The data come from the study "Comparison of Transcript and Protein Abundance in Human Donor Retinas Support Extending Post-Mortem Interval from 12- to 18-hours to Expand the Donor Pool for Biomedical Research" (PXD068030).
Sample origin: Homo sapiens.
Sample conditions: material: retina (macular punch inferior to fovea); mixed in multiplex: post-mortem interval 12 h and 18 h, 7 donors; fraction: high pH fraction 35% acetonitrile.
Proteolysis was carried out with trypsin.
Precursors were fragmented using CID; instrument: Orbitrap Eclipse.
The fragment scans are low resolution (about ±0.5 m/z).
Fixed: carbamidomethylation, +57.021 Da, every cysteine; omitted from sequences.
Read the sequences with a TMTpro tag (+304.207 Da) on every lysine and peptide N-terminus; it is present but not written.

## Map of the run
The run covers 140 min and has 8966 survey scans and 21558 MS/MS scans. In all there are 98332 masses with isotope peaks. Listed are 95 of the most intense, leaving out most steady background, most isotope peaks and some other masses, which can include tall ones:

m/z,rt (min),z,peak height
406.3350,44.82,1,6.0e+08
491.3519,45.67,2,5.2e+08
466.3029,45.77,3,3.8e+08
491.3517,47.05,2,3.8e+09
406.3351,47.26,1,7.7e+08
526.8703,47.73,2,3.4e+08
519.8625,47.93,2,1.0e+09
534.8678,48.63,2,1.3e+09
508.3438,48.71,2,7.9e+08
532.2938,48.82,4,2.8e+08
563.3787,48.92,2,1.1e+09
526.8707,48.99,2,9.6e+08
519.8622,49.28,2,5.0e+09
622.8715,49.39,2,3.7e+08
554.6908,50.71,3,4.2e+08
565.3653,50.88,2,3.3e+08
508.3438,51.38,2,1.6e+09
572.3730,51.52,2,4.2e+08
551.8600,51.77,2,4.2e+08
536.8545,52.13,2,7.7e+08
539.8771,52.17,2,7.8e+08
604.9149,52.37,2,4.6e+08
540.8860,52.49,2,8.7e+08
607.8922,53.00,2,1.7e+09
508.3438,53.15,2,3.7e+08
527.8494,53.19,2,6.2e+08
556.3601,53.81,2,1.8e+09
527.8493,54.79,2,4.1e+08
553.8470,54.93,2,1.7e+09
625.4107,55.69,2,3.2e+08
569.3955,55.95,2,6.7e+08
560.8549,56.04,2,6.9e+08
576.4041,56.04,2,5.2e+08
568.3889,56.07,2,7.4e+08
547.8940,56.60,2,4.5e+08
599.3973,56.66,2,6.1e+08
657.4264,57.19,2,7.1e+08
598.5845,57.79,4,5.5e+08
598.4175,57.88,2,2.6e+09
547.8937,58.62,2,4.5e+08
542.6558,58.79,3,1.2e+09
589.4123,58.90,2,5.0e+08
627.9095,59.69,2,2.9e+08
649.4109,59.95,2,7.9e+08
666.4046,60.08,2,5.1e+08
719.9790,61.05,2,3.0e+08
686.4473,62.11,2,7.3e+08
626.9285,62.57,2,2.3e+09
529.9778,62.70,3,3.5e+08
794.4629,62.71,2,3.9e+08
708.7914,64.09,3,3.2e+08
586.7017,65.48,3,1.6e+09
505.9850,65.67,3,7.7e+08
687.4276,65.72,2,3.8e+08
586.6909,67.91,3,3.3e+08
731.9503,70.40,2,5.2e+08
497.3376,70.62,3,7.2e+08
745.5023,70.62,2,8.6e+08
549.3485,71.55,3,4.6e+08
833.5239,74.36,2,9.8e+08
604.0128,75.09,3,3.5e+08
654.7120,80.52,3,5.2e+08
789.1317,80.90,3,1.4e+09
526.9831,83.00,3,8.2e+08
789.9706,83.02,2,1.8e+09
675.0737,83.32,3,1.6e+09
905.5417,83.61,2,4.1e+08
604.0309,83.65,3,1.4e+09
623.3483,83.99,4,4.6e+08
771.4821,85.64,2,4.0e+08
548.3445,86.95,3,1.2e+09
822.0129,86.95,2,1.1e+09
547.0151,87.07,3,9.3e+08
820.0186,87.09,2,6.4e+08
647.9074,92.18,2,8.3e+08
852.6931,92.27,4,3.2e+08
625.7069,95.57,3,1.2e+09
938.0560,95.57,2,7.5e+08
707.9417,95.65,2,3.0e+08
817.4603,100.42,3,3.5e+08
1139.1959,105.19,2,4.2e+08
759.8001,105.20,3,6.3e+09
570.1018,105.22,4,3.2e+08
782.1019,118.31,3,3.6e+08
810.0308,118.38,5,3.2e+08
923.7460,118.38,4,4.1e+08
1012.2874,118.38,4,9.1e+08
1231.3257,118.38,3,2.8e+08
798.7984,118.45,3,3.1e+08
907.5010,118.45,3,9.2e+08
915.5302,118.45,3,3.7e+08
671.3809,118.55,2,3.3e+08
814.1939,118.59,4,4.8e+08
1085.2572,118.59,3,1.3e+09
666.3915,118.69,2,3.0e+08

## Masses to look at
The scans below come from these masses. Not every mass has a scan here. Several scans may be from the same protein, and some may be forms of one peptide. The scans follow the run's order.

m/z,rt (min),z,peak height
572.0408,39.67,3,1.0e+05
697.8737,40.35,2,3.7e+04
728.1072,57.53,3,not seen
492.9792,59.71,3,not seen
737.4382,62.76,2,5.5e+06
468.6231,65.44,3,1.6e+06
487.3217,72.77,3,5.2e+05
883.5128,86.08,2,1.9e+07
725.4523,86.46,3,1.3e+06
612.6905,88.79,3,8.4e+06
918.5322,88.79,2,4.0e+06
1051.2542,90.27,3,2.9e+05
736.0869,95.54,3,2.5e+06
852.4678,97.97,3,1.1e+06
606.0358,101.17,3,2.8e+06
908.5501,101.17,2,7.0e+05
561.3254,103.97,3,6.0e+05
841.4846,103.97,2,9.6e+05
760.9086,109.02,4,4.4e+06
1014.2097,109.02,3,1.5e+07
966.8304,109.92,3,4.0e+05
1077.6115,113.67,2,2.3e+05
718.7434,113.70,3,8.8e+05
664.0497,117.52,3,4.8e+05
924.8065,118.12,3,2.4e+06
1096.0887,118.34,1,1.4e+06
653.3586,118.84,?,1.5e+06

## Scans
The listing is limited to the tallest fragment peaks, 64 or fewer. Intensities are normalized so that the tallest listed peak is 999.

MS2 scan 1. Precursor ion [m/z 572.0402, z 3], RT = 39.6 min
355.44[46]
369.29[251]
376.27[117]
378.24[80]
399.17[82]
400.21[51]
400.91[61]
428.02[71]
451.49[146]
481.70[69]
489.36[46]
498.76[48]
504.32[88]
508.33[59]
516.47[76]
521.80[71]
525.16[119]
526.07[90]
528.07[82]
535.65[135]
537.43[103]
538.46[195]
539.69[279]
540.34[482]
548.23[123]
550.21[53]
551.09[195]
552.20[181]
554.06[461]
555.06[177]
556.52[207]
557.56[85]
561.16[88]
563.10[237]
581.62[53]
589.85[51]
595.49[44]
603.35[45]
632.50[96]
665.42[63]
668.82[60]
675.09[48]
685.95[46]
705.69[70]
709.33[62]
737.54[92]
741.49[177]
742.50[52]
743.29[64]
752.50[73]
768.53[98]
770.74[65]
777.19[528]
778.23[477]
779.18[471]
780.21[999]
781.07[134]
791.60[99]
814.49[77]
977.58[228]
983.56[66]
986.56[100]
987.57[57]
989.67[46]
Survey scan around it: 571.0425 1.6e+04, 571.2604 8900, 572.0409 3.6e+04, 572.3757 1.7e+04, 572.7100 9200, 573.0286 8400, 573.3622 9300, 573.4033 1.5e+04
Likeliest peptide: KPQSLTK
Assignment confidence: very likely, 90%
Fragment matches: 451.49 (y1), 665.42 (y3), 752.50 (y4), 977.58 (y6), 489.36 (y6^2+), 737.54 (b1), 369.29 (b1^2+), 632.50 (b6^2+)

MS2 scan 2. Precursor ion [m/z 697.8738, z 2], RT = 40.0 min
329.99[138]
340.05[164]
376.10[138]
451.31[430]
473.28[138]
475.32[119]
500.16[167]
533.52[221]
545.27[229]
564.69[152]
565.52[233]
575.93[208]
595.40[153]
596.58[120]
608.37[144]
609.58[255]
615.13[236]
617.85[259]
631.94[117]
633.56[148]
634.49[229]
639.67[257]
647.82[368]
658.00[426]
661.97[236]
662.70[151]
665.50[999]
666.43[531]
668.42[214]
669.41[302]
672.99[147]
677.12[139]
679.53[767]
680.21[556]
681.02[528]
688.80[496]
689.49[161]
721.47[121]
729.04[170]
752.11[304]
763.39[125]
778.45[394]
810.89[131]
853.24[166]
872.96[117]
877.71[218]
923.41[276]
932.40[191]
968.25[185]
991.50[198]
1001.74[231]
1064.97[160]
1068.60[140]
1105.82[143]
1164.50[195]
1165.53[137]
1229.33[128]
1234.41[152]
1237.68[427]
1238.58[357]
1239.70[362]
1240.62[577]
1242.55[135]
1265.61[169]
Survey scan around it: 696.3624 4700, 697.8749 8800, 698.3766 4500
Likeliest peptide: no confident match

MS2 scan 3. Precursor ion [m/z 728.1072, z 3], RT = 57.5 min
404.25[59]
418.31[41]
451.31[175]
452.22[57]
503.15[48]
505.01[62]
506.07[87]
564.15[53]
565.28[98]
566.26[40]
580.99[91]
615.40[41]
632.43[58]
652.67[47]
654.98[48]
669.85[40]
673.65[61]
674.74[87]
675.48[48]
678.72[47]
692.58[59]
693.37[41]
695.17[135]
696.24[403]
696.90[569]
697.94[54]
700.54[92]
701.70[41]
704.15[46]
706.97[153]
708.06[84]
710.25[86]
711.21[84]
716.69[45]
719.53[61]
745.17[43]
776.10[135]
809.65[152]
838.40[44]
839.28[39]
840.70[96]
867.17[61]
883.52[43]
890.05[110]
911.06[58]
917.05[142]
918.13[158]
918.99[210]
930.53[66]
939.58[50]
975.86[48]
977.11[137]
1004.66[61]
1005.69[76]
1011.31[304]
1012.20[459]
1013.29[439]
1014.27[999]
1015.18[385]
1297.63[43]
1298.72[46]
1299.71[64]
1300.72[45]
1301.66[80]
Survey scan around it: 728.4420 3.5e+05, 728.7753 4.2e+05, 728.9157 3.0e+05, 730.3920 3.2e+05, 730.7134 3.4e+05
Likeliest peptide: VVEGSFVYKGGK
Assignment confidence: very likely, 90%
Fragment matches: 451.31 (y1), 565.28 (y3), 580.99 (y5^2+), 704.15 (y7^2+), 776.10 (y9^2+), 840.70 (y10^2+), 890.05 (y11^2+), 404.25 (b1), 632.43 (b3), 809.65 (b9^2+), 452.22 (y1 isotope), 566.26 (y3 isotope)

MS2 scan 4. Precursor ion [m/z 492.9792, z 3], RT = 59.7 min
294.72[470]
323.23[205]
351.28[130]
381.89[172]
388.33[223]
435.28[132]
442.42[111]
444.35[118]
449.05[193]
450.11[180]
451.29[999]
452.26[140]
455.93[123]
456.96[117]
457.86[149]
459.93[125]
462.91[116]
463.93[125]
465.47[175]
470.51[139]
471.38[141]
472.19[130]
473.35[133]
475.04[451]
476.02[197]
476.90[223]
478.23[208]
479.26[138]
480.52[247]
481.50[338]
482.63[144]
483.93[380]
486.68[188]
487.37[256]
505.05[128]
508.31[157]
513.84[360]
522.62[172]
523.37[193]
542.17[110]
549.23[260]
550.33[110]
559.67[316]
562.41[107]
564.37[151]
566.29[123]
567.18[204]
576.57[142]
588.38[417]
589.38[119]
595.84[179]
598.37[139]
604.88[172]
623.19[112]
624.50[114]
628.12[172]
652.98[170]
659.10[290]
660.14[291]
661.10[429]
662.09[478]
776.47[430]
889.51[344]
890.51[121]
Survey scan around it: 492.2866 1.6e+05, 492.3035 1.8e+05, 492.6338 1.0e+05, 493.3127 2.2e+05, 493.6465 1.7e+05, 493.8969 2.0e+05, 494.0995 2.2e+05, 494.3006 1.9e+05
Likeliest peptide: MLLNLHK
Assignment confidence: very likely, 90%
Fragment matches: 451.29 (y1), 588.38 (y2), 294.72 (y2^2+), 549.23 (b2), 776.47 (b4), 889.51 (b5), 513.84 (b6^2+), 452.26 (y1 isotope), 550.33 (b2 isotope), 589.38 (y2 isotope), 890.51 (b5 isotope)

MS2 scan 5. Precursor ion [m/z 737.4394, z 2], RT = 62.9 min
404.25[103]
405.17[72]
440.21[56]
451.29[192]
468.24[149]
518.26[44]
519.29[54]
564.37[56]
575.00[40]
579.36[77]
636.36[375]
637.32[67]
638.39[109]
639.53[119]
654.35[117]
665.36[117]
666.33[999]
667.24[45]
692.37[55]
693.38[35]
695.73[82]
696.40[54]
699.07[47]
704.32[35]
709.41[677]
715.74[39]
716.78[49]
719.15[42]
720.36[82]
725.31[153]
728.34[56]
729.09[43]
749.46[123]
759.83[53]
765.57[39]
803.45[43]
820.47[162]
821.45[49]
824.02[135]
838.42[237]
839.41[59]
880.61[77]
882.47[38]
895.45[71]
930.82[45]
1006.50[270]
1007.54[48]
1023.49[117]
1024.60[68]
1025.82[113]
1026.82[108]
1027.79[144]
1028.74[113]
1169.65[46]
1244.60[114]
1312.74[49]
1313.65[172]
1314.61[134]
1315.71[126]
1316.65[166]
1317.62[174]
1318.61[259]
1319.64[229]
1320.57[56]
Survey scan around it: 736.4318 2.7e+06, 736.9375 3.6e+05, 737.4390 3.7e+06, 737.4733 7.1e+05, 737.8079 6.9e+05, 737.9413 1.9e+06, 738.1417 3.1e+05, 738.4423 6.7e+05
Likeliest peptide: YWALGQK
Assignment confidence: near certain, 99%
Fragment matches: 451.29 (y1), 579.36 (y2), 636.36 (y3), 749.46 (y4), 468.24 (b1), 654.35 (b2), 725.31 (b3), 838.42 (b4), 895.45 (b5), 1023.49 (b6), 803.45 (y5-17), 440.21 (a1), 820.47 (y5 or b4-18), 1006.50 (y6 or b6-17), 839.41 (b4 isotope), 1024.60 (b6 isotope)

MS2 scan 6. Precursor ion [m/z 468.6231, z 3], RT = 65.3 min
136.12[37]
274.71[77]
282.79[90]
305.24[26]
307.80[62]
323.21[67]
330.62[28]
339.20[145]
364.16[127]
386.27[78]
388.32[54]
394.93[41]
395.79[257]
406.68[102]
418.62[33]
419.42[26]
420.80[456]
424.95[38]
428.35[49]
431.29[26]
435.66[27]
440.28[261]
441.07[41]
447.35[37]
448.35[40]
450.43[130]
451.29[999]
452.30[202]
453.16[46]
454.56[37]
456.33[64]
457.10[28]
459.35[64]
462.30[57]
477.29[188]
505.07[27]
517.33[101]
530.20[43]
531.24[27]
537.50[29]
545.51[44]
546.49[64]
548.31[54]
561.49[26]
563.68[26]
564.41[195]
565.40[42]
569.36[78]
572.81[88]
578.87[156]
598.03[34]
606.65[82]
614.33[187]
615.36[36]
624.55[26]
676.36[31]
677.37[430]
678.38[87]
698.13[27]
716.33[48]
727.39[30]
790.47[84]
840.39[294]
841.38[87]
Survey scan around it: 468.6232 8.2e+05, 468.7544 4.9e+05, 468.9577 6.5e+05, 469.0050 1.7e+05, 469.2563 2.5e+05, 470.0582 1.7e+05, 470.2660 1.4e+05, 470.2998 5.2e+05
Likeliest peptide: FPGAYLK
Assignment confidence: near certain, 99%
Fragment matches: 451.29 (y1), 564.41 (y2), 282.79 (y2^2+), 727.39 (y3), 364.16 (y3^2+), 428.35 (y5^2+), 677.37 (b4), 339.20 (b4^2+), 840.39 (b5), 420.80 (b5^2+), 477.29 (b6^2+ or y6^2+), 136.12 (imm Y), 565.40 (y2 isotope), 678.38 (b4 isotope), 841.38 (b5 isotope)

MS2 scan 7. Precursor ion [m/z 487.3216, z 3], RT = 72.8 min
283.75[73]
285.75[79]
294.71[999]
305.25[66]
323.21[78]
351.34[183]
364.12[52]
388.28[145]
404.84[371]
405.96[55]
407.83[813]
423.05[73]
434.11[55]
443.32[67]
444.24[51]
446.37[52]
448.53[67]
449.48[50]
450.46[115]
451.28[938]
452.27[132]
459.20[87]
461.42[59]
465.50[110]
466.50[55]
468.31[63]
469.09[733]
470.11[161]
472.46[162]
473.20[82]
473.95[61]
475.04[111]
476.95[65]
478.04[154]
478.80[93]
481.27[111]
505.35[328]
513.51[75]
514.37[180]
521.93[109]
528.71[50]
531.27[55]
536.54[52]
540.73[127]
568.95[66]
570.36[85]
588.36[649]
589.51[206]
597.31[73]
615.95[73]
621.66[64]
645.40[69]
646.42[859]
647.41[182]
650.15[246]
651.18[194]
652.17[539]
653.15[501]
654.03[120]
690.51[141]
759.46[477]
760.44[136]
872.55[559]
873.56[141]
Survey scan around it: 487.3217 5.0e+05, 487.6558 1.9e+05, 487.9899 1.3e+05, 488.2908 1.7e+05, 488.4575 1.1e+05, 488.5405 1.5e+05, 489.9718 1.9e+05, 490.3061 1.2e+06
Likeliest peptide: LLDILHK
Assignment confidence: very likely, 90%
Fragment matches: 451.28 (y1), 588.36 (y2), 294.71 (y2^2+), 351.34 (y3^2+), 407.83 (y4^2+), 465.50 (y5^2+), 521.93 (y6^2+), 531.27 (b2), 646.42 (b3), 759.46 (b4), 872.55 (b5), 505.35 (b6^2+), 570.36 (y2-18), 481.27 (parent-18^3+), 452.27 (y1 isotope), 589.51 (y2 isotope), 647.41 (b3 isotope), 760.44 (b4 isotope), 873.56 (b5 isotope)

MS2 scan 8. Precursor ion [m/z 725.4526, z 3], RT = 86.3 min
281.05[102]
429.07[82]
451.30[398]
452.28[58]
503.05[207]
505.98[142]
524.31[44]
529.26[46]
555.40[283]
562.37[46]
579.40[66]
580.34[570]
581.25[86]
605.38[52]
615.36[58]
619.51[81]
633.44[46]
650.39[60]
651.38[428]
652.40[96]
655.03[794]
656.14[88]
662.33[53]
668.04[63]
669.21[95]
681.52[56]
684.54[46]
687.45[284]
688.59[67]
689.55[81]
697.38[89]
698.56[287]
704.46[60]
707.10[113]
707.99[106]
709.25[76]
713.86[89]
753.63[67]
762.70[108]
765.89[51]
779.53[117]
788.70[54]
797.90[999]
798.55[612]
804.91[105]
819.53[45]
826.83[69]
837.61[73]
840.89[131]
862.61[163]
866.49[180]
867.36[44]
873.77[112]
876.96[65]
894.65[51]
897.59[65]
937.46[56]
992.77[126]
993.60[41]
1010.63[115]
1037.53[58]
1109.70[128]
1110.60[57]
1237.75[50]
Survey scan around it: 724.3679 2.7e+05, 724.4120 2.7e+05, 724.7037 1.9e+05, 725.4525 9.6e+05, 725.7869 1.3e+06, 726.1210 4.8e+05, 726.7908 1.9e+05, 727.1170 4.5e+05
Likeliest peptide: LLGVPIIVQASQAEK
Assignment confidence: near certain, 99%
Fragment matches: 451.30 (y1), 580.34 (y2), 651.38 (y3), 779.53 (y4), 866.49 (y5), 937.46 (y6), 687.45 (b4), 897.59 (b6), 1010.63 (b7), 505.98 (b7^2+), 1109.70 (b8), 555.40 (b8^2+), 1237.75 (b9), 619.51 (b9^2+), 655.03 (b10^2+), 698.56 (b11^2+), 762.70 (b12^2+), 797.90 (b13^2+), 862.61 (b14^2+), 562.37 (y2-18), 633.44 (y3-18), 524.31 (y7-18^2+), 689.55 (b11-18^2+), 753.63 (b12-18^2+), 452.28 (y1 isotope), 581.25 (y2 isotope), 652.40 (y3 isotope), 688.59 (b4 isotope), 867.36 (y5 isotope), 1110.60 (b8 isotope)

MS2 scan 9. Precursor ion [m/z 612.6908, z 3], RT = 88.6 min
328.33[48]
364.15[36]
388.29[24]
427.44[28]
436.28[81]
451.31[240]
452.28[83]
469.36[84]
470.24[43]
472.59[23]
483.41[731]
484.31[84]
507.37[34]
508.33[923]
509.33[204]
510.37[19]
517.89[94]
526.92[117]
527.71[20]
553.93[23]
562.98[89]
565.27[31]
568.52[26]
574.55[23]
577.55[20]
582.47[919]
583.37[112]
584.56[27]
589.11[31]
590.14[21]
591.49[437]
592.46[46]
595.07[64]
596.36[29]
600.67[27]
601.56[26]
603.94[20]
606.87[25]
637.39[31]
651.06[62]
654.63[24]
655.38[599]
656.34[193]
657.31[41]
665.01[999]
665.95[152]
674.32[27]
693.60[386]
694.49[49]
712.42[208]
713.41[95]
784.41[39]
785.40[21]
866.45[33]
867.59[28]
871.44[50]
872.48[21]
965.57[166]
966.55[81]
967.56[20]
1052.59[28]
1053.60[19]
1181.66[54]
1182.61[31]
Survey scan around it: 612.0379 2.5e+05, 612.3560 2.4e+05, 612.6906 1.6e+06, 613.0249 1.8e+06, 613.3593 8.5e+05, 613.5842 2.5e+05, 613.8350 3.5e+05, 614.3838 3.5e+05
Likeliest peptide: IFFPGVSEFGK
Assignment confidence: near certain, 99%
Fragment matches: 451.31 (y1), 508.33 (y2), 655.38 (y3), 328.33 (y3^2+), 784.41 (y4), 871.44 (y5), 436.28 (y5^2+), 562.98 (y8^2+), 565.27 (b2), 712.42 (b3), 866.45 (b5), 965.57 (b6), 483.41 (b6^2+), 1052.59 (b7), 526.92 (b7^2+), 1181.66 (b8), 591.49 (b8^2+), 665.01 (b9^2+), 693.60 (b10^2+), 637.39 (y3-18), 517.89 (b7-18^2+), 582.47 (b8-18^2+), 452.28 (y1 isotope), 509.33 (y2 isotope), 656.34 (y3 isotope), 713.41 (b3 isotope), 785.40 (y4 isotope), 872.48 (y5 isotope), 966.55 (b6 isotope), 1053.60 (b7 isotope), 1182.61 (b8 isotope)

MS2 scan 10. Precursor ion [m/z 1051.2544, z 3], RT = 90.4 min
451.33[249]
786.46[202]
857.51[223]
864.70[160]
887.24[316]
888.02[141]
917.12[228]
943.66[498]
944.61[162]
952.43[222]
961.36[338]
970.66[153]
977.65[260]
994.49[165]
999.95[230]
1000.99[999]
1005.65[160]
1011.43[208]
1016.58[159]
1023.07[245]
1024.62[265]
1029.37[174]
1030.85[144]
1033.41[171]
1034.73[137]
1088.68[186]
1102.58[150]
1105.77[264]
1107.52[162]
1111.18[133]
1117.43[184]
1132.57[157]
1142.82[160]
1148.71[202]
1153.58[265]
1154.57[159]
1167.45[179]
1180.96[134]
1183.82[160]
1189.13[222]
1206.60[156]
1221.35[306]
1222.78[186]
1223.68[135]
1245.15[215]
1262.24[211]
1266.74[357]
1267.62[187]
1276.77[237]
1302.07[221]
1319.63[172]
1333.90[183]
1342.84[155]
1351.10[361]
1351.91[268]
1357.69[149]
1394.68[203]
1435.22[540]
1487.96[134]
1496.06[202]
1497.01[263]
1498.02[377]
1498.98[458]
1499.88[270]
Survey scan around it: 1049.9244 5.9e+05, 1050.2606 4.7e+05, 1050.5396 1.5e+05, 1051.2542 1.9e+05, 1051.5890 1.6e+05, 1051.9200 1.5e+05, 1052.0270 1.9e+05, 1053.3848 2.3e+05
Likeliest peptide: GLQNYLNVITTNHILSNCELVK
Assignment confidence: near certain, 99%
Fragment matches: 451.33 (y1), 952.43 (y5), 1153.58 (y7), 1266.74 (y8), 917.12 (y13^2+), 1023.07 (y15^2+), 1107.52 (b7), 1206.60 (b8), 1319.63 (b9), 887.24 (b13^2+), 943.66 (b14^2+), 999.95 (b15^2+), 1180.96 (b18^2+), 1245.15 (b19^2+), 1351.10 (b21^2+), 1034.73 (b16-18^2+), 1154.57 (y7 isotope), 1267.62 (y8 isotope)

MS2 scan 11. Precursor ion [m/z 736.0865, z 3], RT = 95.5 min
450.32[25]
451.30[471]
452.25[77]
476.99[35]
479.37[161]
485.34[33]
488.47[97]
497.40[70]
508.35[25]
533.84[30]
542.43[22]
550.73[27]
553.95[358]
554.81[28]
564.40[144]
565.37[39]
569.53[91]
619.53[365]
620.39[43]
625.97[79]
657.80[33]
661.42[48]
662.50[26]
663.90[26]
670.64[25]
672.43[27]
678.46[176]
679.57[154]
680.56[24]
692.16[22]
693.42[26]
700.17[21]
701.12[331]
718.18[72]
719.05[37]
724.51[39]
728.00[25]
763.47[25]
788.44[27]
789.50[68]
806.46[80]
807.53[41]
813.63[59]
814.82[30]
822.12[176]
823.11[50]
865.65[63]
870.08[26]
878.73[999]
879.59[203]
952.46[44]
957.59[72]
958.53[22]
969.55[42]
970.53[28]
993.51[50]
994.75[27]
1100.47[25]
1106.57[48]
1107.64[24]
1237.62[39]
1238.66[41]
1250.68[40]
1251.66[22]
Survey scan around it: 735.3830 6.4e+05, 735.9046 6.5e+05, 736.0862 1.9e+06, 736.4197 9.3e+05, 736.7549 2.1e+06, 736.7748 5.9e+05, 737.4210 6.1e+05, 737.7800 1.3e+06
Likeliest peptide: TPFLTELMYQNLK
Assignment confidence: near certain, 99%
Fragment matches: 451.30 (y1), 564.40 (y2), 678.46 (y3), 806.46 (y4), 969.55 (y5), 763.47 (b4), 993.51 (b6), 1106.57 (b7), 553.95 (b7^2+), 1237.62 (b8), 619.53 (b8^2+), 701.12 (b9^2+), 822.12 (b11^2+), 878.73 (b12^2+), 661.42 (y3-17), 788.44 (y4-18), 789.50 (y4-17), 488.47 (b6-18^2+), 452.25 (y1 isotope), 565.37 (y2 isotope), 662.50 (y3-17 isotope), 807.53 (y4 isotope), 970.53 (y5 isotope), 1107.64 (b7 isotope)

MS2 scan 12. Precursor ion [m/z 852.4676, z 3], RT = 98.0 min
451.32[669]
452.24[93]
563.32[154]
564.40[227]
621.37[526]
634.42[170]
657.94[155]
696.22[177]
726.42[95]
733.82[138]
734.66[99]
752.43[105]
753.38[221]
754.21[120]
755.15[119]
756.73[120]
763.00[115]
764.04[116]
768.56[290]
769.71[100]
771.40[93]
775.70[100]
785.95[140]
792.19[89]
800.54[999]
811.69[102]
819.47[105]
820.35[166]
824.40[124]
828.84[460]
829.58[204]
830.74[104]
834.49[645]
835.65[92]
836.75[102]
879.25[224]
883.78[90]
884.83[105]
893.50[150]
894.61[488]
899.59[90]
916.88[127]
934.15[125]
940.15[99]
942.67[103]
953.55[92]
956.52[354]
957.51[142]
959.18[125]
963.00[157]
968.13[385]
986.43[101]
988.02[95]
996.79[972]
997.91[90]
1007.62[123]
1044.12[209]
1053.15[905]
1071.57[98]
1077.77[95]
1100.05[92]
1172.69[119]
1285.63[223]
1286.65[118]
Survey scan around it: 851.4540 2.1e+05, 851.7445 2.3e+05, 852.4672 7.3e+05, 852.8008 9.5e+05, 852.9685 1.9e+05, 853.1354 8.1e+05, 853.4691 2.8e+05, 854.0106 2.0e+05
Likeliest peptide: EFQGGTFTISNLGMFGIK
Assignment confidence: near certain, 99%
Fragment matches: 451.32 (y1), 564.40 (y2), 621.37 (y3), 768.56 (y4), 899.59 (y5), 956.52 (y6), 1071.57 (b7), 1285.63 (b9), 800.54 (b12^2+), 828.84 (b13^2+), 894.61 (b14^2+), 968.13 (b15^2+), 996.79 (b16^2+), 1053.15 (b17^2+), 563.32 (b2-18), 634.42 (b9-18^2+), 1044.12 (b17-18^2+), 452.24 (y1 isotope), 769.71 (y4 isotope), 957.51 (y6 isotope), 1286.65 (b9 isotope)

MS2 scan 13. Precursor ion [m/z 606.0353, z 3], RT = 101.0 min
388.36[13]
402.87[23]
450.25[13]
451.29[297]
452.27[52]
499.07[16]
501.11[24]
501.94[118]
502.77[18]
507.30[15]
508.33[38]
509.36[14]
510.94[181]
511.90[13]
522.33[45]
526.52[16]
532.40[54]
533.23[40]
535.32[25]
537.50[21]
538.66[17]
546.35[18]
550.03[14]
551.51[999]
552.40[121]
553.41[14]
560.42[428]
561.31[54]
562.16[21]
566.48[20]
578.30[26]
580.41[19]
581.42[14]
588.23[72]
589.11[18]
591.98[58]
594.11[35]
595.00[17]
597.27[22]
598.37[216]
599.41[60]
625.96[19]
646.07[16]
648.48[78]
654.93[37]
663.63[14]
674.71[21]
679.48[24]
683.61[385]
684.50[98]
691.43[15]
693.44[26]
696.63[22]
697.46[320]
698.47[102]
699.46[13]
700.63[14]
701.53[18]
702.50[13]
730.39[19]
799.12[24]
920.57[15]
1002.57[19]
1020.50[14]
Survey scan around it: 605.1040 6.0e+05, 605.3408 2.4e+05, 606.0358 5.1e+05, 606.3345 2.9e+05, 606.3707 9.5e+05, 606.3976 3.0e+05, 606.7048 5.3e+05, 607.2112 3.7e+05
Likeliest peptide: LAAMLDTVVFK
Assignment confidence: near certain, 99%
Fragment matches: 451.29 (y1), 598.37 (y2), 697.46 (y3), 402.87 (b5^2+), 510.94 (b7^2+), 683.61 (b10^2+), 679.48 (y3-18), 501.94 (b7-18^2+), 551.51 (b8-18^2+), 532.40 (a3), 560.42 (b3 or b8^2+), 452.27 (y1 isotope), 599.41 (y2 isotope), 698.47 (y3 isotope)

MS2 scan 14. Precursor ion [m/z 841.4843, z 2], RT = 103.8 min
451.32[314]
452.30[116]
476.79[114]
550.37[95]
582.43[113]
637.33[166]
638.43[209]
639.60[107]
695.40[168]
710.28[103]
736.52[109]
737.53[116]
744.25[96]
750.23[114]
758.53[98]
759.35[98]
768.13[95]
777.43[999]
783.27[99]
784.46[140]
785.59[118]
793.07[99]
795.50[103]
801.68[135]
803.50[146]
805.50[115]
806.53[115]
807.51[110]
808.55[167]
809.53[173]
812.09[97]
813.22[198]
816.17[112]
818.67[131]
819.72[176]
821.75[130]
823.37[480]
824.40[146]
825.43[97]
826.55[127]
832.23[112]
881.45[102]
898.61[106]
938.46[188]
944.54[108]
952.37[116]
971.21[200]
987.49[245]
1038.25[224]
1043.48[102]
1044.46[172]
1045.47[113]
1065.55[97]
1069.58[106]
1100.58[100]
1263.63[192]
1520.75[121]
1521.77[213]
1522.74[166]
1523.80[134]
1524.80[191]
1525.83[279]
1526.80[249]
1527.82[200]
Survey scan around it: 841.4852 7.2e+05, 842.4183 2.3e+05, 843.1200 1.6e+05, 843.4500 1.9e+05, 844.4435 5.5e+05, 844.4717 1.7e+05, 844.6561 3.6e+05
Likeliest peptide: NYIWALSEILR
Assignment confidence: very likely, 90%
Fragment matches: 987.49 (y8), 1100.58 (y9), 582.43 (b2), 695.40 (b3), 881.45 (b4), 952.37 (b5), 1065.55 (b6), 1263.63 (y10 or b8-18)

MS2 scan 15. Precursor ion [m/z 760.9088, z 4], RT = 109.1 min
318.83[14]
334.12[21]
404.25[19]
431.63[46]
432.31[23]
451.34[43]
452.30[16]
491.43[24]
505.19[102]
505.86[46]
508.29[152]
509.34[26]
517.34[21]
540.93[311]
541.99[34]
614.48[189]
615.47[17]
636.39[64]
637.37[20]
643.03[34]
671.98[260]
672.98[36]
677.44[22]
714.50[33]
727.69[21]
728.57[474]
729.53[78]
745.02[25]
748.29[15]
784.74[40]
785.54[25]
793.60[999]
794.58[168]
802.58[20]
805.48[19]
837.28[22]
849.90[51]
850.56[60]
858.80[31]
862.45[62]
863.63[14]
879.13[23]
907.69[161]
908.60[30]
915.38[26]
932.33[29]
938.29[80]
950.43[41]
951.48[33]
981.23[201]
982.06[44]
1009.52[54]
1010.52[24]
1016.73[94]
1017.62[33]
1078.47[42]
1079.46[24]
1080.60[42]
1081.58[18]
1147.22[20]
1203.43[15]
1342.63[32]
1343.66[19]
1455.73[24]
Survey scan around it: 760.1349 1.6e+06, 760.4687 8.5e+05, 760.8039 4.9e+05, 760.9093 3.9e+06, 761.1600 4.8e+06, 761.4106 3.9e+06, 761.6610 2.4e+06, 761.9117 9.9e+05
Likeliest peptide: VLCQGFAFDIPGFYDSGLLQGK
Assignment confidence: near certain, 99%
Fragment matches: 451.34 (y1), 508.29 (y2), 636.39 (y3), 643.03 (y9^2+), 745.02 (y11^2+), 793.60 (y12^2+), 849.90 (y13^2+), 907.69 (y14^2+), 981.23 (y15^2+), 1016.73 (y16^2+), 404.25 (b1), 517.34 (b2), 677.44 (b3), 805.48 (b4), 1009.52 (b6), 505.19 (b6^2+), 1080.60 (b7), 540.93 (b7^2+), 614.48 (b8^2+), 1342.63 (b9), 671.98 (b9^2+), 1455.73 (b10), 728.57 (b10^2+), 879.13 (b13^2+), 452.30 (y1 isotope), 509.34 (y2 isotope), 637.37 (y3 isotope), 1010.52 (b6 isotope), 1081.58 (b7 isotope), 1343.66 (b9 isotope)

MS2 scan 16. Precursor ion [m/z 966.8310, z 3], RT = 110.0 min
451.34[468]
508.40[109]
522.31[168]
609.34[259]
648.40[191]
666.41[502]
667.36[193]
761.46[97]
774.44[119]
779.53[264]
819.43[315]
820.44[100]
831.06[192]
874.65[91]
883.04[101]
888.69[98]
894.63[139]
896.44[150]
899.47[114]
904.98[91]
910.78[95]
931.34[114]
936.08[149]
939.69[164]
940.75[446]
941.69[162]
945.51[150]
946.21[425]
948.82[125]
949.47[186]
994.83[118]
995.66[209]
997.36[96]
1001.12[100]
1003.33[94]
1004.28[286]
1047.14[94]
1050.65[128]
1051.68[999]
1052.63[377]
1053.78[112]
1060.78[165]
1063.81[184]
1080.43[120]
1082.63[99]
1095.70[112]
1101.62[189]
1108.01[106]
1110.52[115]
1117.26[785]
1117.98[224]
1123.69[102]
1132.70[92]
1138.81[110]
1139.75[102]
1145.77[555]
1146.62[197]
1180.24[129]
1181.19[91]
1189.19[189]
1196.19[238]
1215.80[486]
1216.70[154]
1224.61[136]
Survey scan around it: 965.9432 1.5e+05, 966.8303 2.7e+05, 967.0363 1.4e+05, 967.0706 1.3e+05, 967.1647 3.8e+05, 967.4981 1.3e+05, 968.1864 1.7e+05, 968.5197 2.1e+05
Likeliest peptide: DNWVSFMDTM[+15.9949]LQMSILGSAK
Assignment confidence: toss-up, 45%
Next best: DNWVSFM[+15.9949]DTMLQMSILGSAK (toss-up, 40%)
The doubt is over which residue is modified.
Fragment matches for the leading candidate: 451.34 (y1), 522.31 (y2), 609.34 (y3), 666.41 (y4), 779.53 (y5), 1110.52 (y8), 819.43 (b4), 774.44 (b10^2+), 831.06 (b11^2+), 1060.78 (b15^2+), 1117.26 (b16^2+), 1145.77 (b17^2+), 1189.19 (b18^2+), 1224.61 (b19^2+), 648.40 (y4-18), 761.46 (y5-18), 1051.68 (b15-18^2+), 1180.24 (b18-18^2+), 1215.80 (b19-18^2+), 667.36 (y4 isotope), 820.44 (b4 isotope)

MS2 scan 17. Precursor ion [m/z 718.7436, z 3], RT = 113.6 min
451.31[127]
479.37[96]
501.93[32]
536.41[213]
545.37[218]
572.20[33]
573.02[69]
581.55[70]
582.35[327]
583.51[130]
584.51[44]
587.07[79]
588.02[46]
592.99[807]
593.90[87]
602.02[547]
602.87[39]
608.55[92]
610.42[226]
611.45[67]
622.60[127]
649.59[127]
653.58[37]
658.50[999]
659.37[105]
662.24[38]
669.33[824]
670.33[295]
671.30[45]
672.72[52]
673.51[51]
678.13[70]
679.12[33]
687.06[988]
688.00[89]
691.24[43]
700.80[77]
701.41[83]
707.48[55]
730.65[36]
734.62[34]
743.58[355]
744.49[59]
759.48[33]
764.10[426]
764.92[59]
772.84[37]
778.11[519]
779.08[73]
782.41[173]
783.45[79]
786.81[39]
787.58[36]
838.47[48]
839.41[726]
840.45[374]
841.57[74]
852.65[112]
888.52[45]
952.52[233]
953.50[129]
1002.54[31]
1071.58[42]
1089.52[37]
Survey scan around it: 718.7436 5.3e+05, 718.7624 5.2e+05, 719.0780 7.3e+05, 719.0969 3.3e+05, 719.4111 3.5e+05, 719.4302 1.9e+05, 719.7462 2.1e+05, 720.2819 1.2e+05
Likeliest peptide: LLDLENSLLGLPSFYR
Assignment confidence: near certain, 99%
Fragment matches: 572.20 (y4), 669.33 (y5), 782.41 (y6), 839.41 (y7), 952.52 (y8), 759.48 (b4), 888.52 (b5), 1002.54 (b6), 1089.52 (b7), 545.37 (b7^2+), 602.02 (b8^2+), 658.50 (b9^2+), 687.06 (b10^2+), 743.58 (b11^2+), 1071.58 (b7-18), 592.99 (b8-18^2+), 649.59 (b9-18^2+), 670.33 (y5 isotope), 783.45 (y6 isotope), 840.45 (y7 isotope), 953.50 (y8 isotope)

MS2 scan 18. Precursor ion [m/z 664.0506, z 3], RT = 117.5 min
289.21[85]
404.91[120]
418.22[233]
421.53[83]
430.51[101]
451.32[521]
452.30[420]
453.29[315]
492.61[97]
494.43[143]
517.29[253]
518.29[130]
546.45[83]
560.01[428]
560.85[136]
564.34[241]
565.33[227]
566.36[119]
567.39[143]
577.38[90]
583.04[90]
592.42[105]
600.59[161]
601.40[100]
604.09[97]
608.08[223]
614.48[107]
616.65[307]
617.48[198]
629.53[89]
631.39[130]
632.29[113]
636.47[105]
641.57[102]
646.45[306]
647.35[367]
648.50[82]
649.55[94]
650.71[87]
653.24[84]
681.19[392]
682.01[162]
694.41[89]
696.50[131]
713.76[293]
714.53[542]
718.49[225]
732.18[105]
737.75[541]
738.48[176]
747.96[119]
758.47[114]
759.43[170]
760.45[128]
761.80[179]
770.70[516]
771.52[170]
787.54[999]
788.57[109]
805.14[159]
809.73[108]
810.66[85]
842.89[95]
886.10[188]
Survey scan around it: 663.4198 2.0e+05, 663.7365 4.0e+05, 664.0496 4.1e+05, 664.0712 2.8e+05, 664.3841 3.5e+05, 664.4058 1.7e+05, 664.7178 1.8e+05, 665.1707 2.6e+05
Likeliest peptide: IQIVTQMLELVENR
Assignment confidence: near certain, 98%
Fragment matches: 289.21 (y2), 517.29 (y4), 759.43 (y6), 546.45 (b2), 758.47 (b4), 560.01 (b7^2+), 681.19 (b9^2+), 737.75 (b10^2+), 631.39 (a3), 418.22 (y3 or b1), 616.65 (b8^2+ or y10^2+)

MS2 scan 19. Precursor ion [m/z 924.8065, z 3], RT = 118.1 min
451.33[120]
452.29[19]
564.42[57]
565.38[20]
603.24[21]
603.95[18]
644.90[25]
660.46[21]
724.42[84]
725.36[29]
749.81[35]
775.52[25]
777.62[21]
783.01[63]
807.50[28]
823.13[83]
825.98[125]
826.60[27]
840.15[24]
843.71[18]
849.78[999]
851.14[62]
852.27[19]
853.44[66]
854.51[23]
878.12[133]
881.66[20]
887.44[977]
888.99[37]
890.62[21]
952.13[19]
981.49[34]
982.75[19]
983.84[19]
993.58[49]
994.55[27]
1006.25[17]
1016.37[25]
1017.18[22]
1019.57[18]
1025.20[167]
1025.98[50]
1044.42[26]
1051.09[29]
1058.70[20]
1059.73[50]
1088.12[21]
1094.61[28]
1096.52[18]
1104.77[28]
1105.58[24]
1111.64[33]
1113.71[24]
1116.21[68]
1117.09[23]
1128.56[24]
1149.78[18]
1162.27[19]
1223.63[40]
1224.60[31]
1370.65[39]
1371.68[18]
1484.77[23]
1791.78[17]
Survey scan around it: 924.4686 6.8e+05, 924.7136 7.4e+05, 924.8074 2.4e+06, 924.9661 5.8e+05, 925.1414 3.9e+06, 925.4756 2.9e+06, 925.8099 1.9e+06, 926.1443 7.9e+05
Likeliest peptide: ILEFWTEFNCFQECLK
Assignment confidence: very likely, 90%
Fragment matches: 451.33 (y1), 564.42 (y2), 724.42 (y3), 853.44 (y4), 981.49 (y5), 1128.56 (y6), 644.90 (y7^2+), 775.52 (y9^2+), 840.15 (y10^2+), 890.62 (y11^2+), 660.46 (b3), 807.50 (b4), 993.58 (b5), 1094.61 (b6), 1223.63 (b7), 1370.65 (b8), 1484.77 (b9), 823.13 (b10^2+), 1791.78 (b11), 1025.20 (b13^2+), 1111.64 (y6-17), 887.44 (b11-18^2+), 452.29 (y1 isotope), 565.38 (y2 isotope), 725.36 (y3 isotope), 854.51 (y4 isotope), 994.55 (b5 isotope), 1224.60 (b7 isotope), 1371.68 (b8 isotope)

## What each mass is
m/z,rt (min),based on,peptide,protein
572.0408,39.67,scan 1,KPQSLTK,BCHE
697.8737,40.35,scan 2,no label,-
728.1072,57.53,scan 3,VVEGSFVYKGGK,GDI1
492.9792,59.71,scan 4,MLLNLHK,PSMD14
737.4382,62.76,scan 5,YWALGQK,MAP1A
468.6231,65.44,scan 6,FPGAYLK,IARS1
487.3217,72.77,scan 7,LLDILHK,-
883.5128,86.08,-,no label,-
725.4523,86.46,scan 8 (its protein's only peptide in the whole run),LLGVPIIVQASQAEK,RBM23 (or a close relative) (rests on one peptide)
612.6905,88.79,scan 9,IFFPGVSEFGK,BCHE
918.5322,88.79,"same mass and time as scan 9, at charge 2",IFFPGVSEFGK,BCHE
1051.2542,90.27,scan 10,GLQNYLNVITTNHILSNCELVK,PXK
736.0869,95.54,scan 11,TPFLTELMYQNLK,IARS1
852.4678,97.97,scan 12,EFQGGTFTISNLGMFGIK,DLAT
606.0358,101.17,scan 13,LAAMLDTVVFK,PSMD14
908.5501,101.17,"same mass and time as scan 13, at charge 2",LAAMLDTVVFK,PSMD14
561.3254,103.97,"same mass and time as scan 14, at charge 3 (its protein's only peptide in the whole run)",NYIWALSEILR,NEUROD6 (or a close relative) (rests on one peptide)
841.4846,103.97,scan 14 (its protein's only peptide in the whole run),NYIWALSEILR,NEUROD6 (or a close relative) (rests on one peptide)
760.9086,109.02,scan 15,VLCQGFAFDIPGFYDSGLLQGK,NQO2
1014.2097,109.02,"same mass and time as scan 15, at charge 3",VLCQGFAFDIPGFYDSGLLQGK,NQO2
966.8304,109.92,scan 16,DNWVSFMDTM[+15.9949]LQMSILGSAK (site uncertain),FASN
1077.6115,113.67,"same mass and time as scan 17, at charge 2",LLDLENSLLGLPSFYR,PXK
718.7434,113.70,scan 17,LLDLENSLLGLPSFYR,PXK
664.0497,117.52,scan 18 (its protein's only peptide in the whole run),IQIVTQMLELVENR,ING2 (rests on one peptide)
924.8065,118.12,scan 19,ILEFWTEFNCFQECLK,IARS1
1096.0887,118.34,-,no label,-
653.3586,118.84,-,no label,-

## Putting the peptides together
- Scans 1 and 9: 2 peptides of Cholinesterase (BCHE, P06276). These scans cover residues 73-79 and 384-394 of its 602 residues.
- Scans 4 and 13: 2 peptides of 26S proteasome non-ATPase regulatory subunit 14 (PSMD14, O00487). These scans cover residues 216-222 and 300-310 of its 310 residues.
- Scans 6, 11 and 19: 3 peptides of Isoleucine--tRNA ligase, cytoplasmic (IARS1, P41252). These scans cover residues 18-33, 279-285 and 773-785 of its 1262 residues.
- Scans 10 and 17: 2 peptides of PX domain-containing protein kinase-like protein (PXK, Q7Z7A4). These scans cover residues 95-116 and 303-318 of its 578 residues.